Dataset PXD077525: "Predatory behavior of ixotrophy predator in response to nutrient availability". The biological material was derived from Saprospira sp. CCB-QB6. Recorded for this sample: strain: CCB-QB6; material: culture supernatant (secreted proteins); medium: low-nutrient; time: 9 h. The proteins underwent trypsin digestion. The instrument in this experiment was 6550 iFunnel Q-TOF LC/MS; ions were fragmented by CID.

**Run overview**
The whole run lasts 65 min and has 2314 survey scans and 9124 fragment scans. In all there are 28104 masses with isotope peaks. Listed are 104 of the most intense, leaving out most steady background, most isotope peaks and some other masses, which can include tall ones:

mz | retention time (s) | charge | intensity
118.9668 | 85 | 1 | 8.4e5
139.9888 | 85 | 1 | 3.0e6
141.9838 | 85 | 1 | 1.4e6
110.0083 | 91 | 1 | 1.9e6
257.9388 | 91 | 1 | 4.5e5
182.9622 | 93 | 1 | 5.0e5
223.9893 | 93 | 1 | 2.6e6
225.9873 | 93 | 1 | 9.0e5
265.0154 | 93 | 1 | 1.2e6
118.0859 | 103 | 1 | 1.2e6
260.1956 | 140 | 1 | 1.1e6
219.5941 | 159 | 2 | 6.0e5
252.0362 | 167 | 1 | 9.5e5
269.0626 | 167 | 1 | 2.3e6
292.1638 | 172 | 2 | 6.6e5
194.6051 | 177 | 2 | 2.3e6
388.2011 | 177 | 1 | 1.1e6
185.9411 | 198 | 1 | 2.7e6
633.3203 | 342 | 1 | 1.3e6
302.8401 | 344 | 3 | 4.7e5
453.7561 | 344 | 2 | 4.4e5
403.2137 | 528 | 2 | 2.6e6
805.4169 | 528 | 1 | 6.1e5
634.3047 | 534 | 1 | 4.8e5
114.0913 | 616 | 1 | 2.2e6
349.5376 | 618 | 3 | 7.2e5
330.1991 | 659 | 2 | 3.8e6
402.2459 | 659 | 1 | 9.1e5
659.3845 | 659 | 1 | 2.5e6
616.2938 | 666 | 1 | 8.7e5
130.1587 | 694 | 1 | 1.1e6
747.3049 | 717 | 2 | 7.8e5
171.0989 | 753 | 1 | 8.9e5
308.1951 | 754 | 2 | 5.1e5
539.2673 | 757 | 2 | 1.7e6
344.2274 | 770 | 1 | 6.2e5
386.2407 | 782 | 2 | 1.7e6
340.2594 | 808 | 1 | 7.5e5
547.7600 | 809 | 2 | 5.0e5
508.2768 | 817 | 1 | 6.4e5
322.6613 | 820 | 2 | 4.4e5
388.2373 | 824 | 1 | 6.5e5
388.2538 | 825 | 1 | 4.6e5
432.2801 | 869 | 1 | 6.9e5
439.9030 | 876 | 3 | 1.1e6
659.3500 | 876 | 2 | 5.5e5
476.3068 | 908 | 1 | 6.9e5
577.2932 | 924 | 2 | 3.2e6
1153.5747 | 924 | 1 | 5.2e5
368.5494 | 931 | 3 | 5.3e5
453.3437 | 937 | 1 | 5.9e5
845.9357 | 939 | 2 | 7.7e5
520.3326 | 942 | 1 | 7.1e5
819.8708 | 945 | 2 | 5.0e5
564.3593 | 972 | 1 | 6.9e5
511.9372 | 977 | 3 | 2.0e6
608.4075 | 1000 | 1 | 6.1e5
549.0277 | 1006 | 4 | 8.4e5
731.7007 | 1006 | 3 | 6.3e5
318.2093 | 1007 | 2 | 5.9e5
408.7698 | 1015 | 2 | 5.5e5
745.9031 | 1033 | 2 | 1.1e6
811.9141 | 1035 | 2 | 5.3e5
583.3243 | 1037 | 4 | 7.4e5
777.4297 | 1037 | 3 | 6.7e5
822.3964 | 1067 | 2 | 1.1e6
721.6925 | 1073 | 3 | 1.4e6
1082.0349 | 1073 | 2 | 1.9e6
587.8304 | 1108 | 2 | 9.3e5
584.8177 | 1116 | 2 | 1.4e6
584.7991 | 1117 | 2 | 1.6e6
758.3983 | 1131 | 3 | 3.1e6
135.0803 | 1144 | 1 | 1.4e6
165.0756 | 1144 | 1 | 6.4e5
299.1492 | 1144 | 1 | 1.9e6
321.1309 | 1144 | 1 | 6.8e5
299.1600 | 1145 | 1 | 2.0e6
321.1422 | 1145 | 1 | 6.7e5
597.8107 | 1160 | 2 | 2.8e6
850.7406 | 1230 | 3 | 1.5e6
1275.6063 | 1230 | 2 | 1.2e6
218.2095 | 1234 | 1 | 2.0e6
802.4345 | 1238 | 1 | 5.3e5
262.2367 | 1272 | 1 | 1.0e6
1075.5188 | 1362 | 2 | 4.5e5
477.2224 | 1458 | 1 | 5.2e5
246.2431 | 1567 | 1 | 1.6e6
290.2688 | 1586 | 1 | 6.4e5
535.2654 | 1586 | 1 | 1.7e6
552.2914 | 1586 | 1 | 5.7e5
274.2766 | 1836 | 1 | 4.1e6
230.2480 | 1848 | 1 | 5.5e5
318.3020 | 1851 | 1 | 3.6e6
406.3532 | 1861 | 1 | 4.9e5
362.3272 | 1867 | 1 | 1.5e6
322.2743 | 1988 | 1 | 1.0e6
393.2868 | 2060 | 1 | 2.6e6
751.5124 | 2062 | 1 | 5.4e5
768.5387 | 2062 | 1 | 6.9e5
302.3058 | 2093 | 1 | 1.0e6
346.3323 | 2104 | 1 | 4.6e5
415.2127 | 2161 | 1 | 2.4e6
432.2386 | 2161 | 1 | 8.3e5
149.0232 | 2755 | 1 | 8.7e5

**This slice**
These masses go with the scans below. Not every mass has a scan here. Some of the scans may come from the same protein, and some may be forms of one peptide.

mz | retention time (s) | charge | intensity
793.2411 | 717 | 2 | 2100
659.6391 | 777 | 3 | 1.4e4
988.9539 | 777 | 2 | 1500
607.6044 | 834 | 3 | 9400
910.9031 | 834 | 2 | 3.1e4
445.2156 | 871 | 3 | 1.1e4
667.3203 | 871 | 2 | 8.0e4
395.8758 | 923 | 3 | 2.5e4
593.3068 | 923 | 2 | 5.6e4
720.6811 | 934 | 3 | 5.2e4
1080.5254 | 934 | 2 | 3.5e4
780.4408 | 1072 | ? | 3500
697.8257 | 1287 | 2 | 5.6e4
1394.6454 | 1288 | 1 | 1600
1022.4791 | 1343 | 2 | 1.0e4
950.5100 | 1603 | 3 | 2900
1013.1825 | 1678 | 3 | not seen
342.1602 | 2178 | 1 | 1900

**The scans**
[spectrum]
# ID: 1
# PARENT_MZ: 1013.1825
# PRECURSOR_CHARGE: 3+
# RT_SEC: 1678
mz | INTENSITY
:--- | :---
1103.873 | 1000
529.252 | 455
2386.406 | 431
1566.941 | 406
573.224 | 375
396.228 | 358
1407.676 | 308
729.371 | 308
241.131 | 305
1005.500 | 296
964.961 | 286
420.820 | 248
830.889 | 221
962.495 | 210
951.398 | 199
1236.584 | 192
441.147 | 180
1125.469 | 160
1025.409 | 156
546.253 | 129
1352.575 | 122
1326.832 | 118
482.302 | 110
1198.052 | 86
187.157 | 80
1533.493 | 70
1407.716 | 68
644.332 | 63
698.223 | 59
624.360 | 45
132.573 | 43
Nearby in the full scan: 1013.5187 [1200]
Interpreted peaks: 529.25 -> y4+, 729.37 -> y6+, 1005.50 -> y8+, 1125.47 -> b13+
Matches:
- GGSMGNFSGTSAAAPLVTAAIGLIYSLPC[Carbamidomethyl]PR at M+1 (low, 55%)

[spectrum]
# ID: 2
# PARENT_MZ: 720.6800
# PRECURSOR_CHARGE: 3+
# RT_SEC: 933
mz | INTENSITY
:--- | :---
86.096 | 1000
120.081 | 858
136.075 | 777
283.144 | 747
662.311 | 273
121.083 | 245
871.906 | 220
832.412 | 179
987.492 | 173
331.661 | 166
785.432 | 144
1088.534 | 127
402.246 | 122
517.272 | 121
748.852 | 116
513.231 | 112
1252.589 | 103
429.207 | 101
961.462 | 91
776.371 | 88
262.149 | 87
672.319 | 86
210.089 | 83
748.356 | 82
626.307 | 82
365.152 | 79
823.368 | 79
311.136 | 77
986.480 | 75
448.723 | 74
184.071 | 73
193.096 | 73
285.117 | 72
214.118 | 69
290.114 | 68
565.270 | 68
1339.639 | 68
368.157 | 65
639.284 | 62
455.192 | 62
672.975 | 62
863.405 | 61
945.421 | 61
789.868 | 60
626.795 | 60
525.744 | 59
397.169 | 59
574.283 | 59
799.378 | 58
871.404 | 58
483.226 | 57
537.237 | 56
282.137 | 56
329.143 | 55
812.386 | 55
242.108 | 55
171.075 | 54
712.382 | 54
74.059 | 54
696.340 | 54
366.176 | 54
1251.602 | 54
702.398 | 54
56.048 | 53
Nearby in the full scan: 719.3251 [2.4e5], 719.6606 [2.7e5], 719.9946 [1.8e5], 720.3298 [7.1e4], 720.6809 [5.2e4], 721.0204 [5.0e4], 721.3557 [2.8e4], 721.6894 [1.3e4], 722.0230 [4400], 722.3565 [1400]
Interpreted peaks: 262.15 -> y2+, 662.31 -> y6+, 331.66 -> y6++, 832.41 -> y8+, 961.46 -> y9+, 574.28 -> b6+, 513.23 -> internal-PGQTQ[Deamidated], 74.06 -> imm T, 86.10 -> imm L/I
Matches:
- ASLNSTPGQTQ[Deamidated]IEGIPSSESR (very low, 25%)
- ASLNSTPGQ[Deamidated]TQIEGIPSSESR (very low, 20%)
- ASLN[Deamidated]STPGQTQIEGIPSSESR (very low, 5%)
Same sequence; the site is what is uncertain.

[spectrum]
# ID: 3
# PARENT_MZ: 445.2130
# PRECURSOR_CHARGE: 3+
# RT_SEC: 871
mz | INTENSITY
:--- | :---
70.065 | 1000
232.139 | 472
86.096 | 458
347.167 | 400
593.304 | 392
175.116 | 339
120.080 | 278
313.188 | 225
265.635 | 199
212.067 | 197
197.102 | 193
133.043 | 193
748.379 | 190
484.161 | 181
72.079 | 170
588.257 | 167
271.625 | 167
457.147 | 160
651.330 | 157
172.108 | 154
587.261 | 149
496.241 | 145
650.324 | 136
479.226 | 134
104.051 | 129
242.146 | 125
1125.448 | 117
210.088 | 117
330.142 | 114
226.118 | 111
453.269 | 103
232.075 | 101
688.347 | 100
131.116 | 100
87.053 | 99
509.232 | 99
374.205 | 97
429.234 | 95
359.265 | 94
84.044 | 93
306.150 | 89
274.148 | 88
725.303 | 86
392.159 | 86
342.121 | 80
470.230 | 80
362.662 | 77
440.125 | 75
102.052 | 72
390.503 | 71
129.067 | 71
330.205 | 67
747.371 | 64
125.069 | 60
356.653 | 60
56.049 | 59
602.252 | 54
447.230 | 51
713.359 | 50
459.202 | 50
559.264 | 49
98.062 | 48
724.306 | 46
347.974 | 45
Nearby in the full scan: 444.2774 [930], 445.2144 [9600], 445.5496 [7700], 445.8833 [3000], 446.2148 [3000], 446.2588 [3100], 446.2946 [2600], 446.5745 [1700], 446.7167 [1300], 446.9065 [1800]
Interpreted peaks: 175.12 -> y1+, 232.14 -> y2+, 347.17 -> y3+, 593.30 -> y5+, 650.32 -> y6+, 747.37 -> y7+, 242.15 -> b2+, 330.14 -> y3-NH3+, 226.12 -> internal-QP, 70.07 -> imm P, 72.08 -> imm V, 84.04 -> imm Q-NH3, 86.10 -> imm L/I, 120.08 -> imm F, 133.04 -> imm C(cam), 651.33 -> y6+ iso1, 748.38 -> y7+ iso1
Matches:
- LQPC[Carbamidomethyl]SPGFVDGR at M+1 (fairly high, 85%)
- LQ[Deamidated]PC[Carbamidomethyl]SPGFVDGR (very low, 5%)
The extra dalton could be deamidation or an isotope peak.

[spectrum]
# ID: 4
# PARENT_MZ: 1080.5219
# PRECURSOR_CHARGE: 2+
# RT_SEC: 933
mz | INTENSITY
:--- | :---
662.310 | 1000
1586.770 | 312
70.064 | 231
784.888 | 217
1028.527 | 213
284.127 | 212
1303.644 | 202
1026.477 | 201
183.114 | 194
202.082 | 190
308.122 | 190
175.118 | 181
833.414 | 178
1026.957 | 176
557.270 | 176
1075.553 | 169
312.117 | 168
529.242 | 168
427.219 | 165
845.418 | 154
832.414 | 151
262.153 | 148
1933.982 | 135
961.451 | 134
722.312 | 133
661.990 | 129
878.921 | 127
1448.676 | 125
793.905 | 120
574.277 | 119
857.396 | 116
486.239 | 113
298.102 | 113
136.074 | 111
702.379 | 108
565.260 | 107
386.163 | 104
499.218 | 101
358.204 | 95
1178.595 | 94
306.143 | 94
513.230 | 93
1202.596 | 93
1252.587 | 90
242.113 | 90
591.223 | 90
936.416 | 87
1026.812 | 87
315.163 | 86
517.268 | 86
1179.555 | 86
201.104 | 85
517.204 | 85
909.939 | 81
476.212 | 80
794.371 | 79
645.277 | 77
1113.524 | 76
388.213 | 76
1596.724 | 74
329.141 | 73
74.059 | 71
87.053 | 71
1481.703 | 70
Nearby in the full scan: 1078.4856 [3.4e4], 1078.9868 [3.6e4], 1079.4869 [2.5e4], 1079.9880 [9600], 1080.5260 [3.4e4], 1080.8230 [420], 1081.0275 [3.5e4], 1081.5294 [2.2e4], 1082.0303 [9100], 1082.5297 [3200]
Interpreted peaks: 175.12 -> y1+, 262.15 -> y2+, 565.26 -> y5+, 662.31 -> y6+, 832.41 -> y8+, 961.45 -> y9+, 1202.60 -> y11+, 1303.64 -> y12+, 1586.77 -> y15+, 574.28 -> b6+, 857.40 -> b9+, 645.28 -> y6-NH3+, 784.89 -> y15-H2O++, 878.92 -> y17-H2O++, 1481.70 -> b15-NH3+, 315.16 -> internal-SLN, 513.23 -> internal-PGQ[Deamidated]TQ, 70.06 -> imm P, 74.06 -> imm T
Matches:
- ASLNSTPGQ[Deamidated]TQIEGIPSSESR (fairly high, 85%)

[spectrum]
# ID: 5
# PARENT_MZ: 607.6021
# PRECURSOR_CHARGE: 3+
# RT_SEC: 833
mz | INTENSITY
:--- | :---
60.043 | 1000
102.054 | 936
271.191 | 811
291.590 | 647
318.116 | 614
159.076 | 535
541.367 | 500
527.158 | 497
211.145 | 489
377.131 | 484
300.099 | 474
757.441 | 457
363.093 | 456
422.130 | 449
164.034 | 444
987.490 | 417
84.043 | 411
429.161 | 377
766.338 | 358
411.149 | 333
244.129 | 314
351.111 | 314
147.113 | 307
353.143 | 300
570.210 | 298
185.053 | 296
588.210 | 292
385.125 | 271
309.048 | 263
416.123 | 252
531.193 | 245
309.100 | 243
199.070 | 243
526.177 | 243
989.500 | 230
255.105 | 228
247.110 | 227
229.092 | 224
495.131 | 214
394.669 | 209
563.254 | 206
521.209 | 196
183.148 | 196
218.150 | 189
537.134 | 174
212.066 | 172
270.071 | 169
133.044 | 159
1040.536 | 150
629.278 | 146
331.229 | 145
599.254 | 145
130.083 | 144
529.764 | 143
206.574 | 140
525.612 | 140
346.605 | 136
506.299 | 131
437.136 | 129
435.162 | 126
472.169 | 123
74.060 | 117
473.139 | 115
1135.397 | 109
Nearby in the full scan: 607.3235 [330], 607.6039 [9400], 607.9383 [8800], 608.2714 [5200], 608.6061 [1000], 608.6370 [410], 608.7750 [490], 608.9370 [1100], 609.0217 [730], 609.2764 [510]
Interpreted peaks: 147.11 -> y1+, 74.06 -> y1++, 218.15 -> y2+, 331.23 -> y3+, 541.37 -> y5+, 271.19 -> y5++, 757.44 -> y7+, 987.49 -> y9+, 529.76 -> y10++, 130.08 -> y1-NH3+, 1040.54 -> y10-H2O+, 416.12 -> b4-H2O+, 102.05 -> a1+, 159.08 -> a2+, 429.16 -> internal-DSQ[Deamidated]P, 60.04 -> imm S, 84.04 -> imm E-H2O, 133.04 -> imm C(cam)
Matches:
- EGSC[Carbamidomethyl]NNTADDSQ[Deamidated]PILAK (fairly high, 85%)

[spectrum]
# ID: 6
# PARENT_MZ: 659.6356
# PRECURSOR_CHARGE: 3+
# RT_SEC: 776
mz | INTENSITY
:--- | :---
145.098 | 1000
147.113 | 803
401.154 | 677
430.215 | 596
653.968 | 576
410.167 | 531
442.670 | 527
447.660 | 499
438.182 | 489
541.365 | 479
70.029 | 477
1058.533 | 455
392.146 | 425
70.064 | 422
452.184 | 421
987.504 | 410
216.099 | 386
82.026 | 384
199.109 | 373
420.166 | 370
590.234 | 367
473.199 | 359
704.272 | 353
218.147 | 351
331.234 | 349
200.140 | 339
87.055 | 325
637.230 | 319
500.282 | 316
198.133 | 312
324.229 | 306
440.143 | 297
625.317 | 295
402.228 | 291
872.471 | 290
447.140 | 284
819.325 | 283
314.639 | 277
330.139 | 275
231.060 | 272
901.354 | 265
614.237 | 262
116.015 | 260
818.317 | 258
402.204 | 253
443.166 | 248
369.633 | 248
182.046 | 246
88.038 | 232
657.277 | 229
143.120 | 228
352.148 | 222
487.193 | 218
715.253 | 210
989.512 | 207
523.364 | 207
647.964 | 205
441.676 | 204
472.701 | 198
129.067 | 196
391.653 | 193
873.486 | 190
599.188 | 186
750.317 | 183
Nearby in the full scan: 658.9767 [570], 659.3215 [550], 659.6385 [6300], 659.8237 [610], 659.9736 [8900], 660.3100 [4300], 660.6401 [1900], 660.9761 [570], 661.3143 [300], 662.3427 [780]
Relative to scan 5, this peptide measures about 156.10 Da heavier. Shared peaks include that scan's y1+, y2+, y3+, y5+ and y9+.
Interpreted peaks: 147.11 -> y1+, 218.15 -> y2+, 331.23 -> y3+, 541.37 -> y5+, 872.47 -> y8+, 987.50 -> y9+, 1058.53 -> y10+, 590.23 -> b5+, 704.27 -> b6+, 818.32 -> b7+, 200.14 -> y2-H2O+, 401.15 -> b7-NH3++, 901.35 -> b8-H2O+, 487.19 -> b9-NH3++, 653.97 -> precursor-NH3+++, 324.23 -> internal-PIL, 330.14 -> internal-NNT, 70.06 -> imm P, 87.06 -> imm N, 88.04 -> imm D
Matches:
- REGSC[Carbamidomethyl]NNTADDSQ[Deamidated]PILAK (fairly high, 95%)

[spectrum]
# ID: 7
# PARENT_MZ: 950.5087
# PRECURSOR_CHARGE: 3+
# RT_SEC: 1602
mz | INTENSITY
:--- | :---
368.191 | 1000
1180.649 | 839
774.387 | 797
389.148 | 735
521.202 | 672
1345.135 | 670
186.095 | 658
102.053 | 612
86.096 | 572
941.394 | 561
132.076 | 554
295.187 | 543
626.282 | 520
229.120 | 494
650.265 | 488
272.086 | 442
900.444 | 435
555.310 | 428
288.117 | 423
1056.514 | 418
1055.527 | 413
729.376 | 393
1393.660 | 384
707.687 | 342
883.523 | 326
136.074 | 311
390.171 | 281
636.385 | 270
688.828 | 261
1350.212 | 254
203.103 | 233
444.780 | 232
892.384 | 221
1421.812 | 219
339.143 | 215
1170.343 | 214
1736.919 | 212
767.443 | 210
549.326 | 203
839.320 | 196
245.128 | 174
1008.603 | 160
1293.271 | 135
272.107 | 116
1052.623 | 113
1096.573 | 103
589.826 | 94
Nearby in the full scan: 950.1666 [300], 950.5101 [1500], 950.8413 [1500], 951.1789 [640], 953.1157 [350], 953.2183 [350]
Interpreted peaks: 1055.53 -> y8+, 203.10 -> b2+, 729.38 -> b8+, 1393.66 -> y11-NH3+, 86.10 -> imm L/I, 102.05 -> imm E, 136.07 -> imm Y
Matches:
- TTEGLAVGSPLSLLVNQLNQNYELFK at M+1 (low, 50%)

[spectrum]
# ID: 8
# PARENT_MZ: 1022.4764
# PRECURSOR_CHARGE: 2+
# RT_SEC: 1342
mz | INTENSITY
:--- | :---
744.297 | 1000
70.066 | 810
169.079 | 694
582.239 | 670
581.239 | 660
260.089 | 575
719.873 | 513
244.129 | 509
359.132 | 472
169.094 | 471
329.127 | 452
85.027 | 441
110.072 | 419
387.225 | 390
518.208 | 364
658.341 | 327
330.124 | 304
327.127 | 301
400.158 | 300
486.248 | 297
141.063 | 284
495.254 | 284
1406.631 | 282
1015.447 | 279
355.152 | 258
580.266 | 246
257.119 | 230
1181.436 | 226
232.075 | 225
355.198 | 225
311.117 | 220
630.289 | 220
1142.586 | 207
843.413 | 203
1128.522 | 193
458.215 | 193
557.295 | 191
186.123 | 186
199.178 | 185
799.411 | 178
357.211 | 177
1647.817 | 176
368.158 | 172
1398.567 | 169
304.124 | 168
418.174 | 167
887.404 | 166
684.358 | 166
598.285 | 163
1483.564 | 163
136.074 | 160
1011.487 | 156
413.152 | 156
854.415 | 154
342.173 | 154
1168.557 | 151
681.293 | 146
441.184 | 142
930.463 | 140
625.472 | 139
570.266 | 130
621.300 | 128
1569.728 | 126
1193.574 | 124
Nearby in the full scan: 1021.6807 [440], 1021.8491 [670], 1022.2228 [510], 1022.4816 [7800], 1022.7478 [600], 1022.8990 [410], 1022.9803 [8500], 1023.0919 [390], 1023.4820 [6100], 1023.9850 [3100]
Interpreted peaks: 413.15 -> y3+, 581.24 -> y5+, 744.30 -> y6+, 1015.45 -> y9+, 843.41 -> b9+, 1142.59 -> b11+, 1011.49 -> b10-H2O+, 70.07 -> imm P, 136.07 -> imm Y
Matches:
- AAIEMAAANWIASYPAC[Carbamidomethyl]AY (low, 40%)

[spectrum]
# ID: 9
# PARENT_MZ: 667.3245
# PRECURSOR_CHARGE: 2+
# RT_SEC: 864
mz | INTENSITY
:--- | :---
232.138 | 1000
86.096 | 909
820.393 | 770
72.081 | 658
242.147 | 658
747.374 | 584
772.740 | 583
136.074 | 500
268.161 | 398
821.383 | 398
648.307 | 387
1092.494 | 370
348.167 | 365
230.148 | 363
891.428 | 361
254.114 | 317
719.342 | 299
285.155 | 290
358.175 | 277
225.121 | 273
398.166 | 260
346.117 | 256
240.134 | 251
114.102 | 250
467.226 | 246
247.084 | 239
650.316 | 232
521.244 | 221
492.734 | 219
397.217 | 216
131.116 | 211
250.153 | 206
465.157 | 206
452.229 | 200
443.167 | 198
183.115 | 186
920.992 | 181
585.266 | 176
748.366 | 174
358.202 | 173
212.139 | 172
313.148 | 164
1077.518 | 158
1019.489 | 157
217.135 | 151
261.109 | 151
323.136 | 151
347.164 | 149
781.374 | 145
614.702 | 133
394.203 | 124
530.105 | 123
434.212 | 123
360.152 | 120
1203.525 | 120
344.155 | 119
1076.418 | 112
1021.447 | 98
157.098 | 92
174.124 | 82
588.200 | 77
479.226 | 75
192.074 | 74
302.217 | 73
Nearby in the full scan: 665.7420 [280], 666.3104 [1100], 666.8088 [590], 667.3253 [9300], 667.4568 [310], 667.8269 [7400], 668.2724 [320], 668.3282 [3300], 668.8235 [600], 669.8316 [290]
Interpreted peaks: 232.14 -> y2+, 347.16 -> y3+, 650.32 -> y6+, 747.37 -> y7+, 242.15 -> b2+, 225.12 -> b2-NH3+, 72.08 -> imm V, 86.10 -> imm L/I
Matches:
- LQPC[Carbamidomethyl]SPGFVDGR at M+1 (medium, 75%)

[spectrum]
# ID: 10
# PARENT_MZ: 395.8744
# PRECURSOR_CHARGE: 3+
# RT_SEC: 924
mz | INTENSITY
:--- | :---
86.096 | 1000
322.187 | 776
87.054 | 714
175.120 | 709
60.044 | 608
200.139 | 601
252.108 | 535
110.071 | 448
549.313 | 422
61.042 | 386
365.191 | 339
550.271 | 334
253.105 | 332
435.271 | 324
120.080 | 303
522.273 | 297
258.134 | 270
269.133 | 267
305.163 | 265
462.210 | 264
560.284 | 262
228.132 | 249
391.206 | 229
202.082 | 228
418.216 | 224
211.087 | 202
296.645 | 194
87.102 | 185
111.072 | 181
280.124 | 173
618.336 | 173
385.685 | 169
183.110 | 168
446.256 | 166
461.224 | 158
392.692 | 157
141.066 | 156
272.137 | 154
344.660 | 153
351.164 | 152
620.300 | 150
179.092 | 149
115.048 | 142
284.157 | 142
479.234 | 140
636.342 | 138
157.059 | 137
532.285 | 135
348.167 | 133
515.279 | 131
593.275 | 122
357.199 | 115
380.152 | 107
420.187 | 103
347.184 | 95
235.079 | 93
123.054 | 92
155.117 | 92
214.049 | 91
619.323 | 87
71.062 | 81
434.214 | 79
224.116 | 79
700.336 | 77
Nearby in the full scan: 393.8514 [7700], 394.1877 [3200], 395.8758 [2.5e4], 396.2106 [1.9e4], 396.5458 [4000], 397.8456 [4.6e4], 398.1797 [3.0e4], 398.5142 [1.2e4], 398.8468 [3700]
Interpreted peaks: 175.12 -> y1+, 322.19 -> y2+, 435.27 -> y3+, 549.31 -> y4+, 636.34 -> y5+, 252.11 -> b2+, 365.19 -> b3+, 479.23 -> b4+, 550.27 -> b5+, 305.16 -> y2-NH3+, 532.29 -> y4-NH3+, 618.34 -> y5-H2O+, 619.32 -> y5-NH3+, 235.08 -> b2-NH3+, 347.18 -> b3-H2O+, 348.17 -> b3-NH3+, 461.22 -> b4-H2O+, 462.21 -> b4-NH3+, 224.12 -> a2+, 522.27 -> a5+, 200.14 -> internal-NI-CO, 202.08 -> internal-SN, 228.13 -> internal-NI, 60.04 -> imm S, 86.10 -> imm L/I, 87.05 -> imm N, 110.07 -> imm H, 120.08 -> imm F
Matches:
- HNINASNIFR (high, 99%)

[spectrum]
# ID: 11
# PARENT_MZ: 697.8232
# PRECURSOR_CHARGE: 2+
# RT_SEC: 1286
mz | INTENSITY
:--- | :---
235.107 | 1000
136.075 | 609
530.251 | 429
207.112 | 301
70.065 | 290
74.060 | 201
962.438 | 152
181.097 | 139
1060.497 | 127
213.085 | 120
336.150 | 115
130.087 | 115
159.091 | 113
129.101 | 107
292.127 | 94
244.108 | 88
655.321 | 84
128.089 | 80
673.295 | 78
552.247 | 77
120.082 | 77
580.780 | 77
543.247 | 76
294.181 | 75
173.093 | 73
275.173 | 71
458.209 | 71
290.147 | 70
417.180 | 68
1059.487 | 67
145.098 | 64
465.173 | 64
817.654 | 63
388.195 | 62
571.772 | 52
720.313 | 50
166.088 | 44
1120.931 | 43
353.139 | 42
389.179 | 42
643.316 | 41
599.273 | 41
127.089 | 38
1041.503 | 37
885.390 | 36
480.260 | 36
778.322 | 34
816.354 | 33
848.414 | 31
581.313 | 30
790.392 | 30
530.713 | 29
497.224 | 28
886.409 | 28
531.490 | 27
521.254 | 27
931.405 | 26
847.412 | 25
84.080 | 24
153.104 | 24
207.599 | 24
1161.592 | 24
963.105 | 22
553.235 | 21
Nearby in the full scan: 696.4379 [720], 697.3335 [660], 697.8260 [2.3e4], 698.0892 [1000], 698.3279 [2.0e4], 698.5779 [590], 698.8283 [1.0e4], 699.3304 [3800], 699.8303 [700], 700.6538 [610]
Interpreted peaks: 294.18 -> y2+, 480.26 -> y3+, 790.39 -> y5+, 847.41 -> y6+, 962.44 -> y7+, 1059.49 -> y8+, 530.25 -> y8++, 235.11 -> b2+, 129.10 -> y1-H2O+, 130.09 -> y1-NH3+, 571.77 -> y9-H2O++, 207.11 -> a2+, 145.10 -> internal-AT-CO, 173.09 -> internal-AT, 213.09 -> internal-PN[Deamidated], 70.07 -> imm P, 74.06 -> imm T, 84.08 -> imm K-NH3, 120.08 -> imm F, 136.08 -> imm Y, 159.09 -> imm W
Matches:
- YATPN[Deamidated]GFYWFK (high, 99%)

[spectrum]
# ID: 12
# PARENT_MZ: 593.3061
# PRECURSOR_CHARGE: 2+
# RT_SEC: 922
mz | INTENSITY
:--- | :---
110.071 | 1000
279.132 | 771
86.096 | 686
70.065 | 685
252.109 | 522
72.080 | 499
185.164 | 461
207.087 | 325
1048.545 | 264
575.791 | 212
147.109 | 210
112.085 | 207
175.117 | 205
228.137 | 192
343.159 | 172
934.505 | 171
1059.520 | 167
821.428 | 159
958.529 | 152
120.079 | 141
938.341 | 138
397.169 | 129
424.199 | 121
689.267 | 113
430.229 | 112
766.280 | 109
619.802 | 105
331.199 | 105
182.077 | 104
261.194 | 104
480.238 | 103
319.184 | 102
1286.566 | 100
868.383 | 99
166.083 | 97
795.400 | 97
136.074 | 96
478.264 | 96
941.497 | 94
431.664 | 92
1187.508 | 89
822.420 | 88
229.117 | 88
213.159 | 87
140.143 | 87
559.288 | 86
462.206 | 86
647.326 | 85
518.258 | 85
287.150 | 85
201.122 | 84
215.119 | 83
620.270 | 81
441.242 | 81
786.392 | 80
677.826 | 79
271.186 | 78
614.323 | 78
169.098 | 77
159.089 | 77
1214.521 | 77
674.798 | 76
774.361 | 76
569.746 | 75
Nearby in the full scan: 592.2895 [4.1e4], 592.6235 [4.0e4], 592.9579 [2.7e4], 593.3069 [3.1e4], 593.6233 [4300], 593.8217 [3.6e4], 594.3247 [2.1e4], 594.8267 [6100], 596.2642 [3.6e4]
Interpreted peaks: 175.12 -> y1+, 821.43 -> y7+, 934.51 -> y8+, 1048.55 -> y9+, 252.11 -> b2+, 462.21 -> b4-NH3+, 620.27 -> b6-NH3+, 424.20 -> b8-NH3++, 86.10 -> imm L/I, 110.07 -> imm H, 112.09 -> imm R-NH3, 120.08 -> imm F
Matches:
- HNINASNIFR (medium, 65%)

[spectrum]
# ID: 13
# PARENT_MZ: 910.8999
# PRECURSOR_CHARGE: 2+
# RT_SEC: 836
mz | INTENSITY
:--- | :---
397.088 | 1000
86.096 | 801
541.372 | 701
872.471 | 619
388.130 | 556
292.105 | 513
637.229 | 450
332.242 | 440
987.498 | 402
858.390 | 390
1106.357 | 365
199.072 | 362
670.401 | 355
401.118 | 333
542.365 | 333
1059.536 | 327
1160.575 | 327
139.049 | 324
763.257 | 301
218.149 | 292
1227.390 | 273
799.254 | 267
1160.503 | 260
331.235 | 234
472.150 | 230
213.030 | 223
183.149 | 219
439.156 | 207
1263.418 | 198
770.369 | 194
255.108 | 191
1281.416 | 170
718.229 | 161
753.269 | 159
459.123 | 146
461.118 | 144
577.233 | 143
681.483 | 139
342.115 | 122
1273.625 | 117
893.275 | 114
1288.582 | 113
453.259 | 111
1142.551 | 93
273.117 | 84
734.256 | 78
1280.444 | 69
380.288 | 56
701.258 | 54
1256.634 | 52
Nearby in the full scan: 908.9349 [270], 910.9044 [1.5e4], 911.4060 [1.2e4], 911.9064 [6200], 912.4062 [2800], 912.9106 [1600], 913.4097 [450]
The same neutral mass as scan 5, at another charge and at about the same time. Recurring here: scan 5's y2+, y3+, y5+ and y9+.
Interpreted peaks: 218.15 -> y2+, 331.24 -> y3+, 541.37 -> y5+, 670.40 -> y6+, 872.47 -> y8+, 987.50 -> y9+, 1273.63 -> y12+, 763.26 -> b7+, 1280.44 -> b12+, 1142.55 -> y11-NH3+, 1263.42 -> b12-NH3+, 86.10 -> imm L/I
Matches:
- EGSC[Carbamidomethyl]NNTADDSQ[Deamidated]PILAK (fairly high, 95%)

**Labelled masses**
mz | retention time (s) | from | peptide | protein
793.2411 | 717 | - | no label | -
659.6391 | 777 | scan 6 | REGSC[Carbamidomethyl]NNTADDSQ[Deamidated]PILAK | PKD domain protein (J1I8C9)
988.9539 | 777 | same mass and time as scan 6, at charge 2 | REGSC[Carbamidomethyl]NNTADDSQ[Deamidated]PILAK | PKD domain protein (J1I8C9)
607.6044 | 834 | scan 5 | EGSC[Carbamidomethyl]NNTADDSQ[Deamidated]PILAK | PKD domain protein (J1I8C9)
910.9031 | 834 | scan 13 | EGSC[Carbamidomethyl]NNTADDSQ[Deamidated]PILAK | PKD domain protein (J1I8C9)
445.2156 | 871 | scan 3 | LQPC[Carbamidomethyl]SPGFVDGR at M+1 | PDK repeat-containing protein (J0PBA8)
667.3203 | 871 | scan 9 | LQPC[Carbamidomethyl]SPGFVDGR at M+1 (uncertain) | PDK repeat-containing protein (J0PBA8), if the peptide is right
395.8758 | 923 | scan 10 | HNINASNIFR | Carboxypeptidase regulatory-like domain-containing protein (J1I3K0)
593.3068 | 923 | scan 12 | HNINASNIFR (uncertain) | Carboxypeptidase regulatory-like domain-containing protein (J1I3K0), if the peptide is right
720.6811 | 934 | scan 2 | ASLNSTPGQTQ[Deamidated]IEGIPSSESR (only a guess) | Carboxypeptidase regulatory-like domain-containing protein (J1I3K0), if the peptide is right
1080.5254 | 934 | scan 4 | ASLNSTPGQ[Deamidated]TQIEGIPSSESR | Carboxypeptidase regulatory-like domain-containing protein (J1I3K0)
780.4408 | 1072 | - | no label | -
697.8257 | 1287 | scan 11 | YATPN[Deamidated]GFYWFK | PKD domain protein (J1I8C9)
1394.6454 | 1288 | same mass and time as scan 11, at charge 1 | YATPN[Deamidated]GFYWFK | PKD domain protein (J1I8C9)
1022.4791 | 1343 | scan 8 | AAIEMAAANWIASYPAC[Carbamidomethyl]AY (only a guess) | a variant or close relative of PKD domain protein (J1I8C9), if the peptide is right
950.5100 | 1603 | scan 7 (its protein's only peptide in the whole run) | TTEGLAVGSPLSLLVNQLNQNYELFK at M+1 (uncertain) | Putative periplasmic lipoprotein (J0NWB4), if the peptide is right (rests on one peptide)
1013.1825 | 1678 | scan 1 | GGSMGNFSGTSAAAPLVTAAIGLIYSLPC[Carbamidomethyl]PR at M+1 (uncertain) | Subtilisin-like serine protease (J1I4Y7), if the peptide is right
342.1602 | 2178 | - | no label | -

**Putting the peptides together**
- Scans 4 and 10: 2 peptides of Carboxypeptidase regulatory-like domain-containing protein (SapgrDRAFT_1579, J1I3K0, Saprospira grandis). These scans cover residues 298-318 and 513-522 of its 525 residues. Scans 2 and 12 may belong here too.
- Scans 5, 6, 11 and 13: 3 peptides of PKD domain protein (SapgrDRAFT_3463, J1I8C9, Saprospira grandis). These scans cover residues 768-785 and 918-928 of its 1166 residues. Scan 8 may belong here too.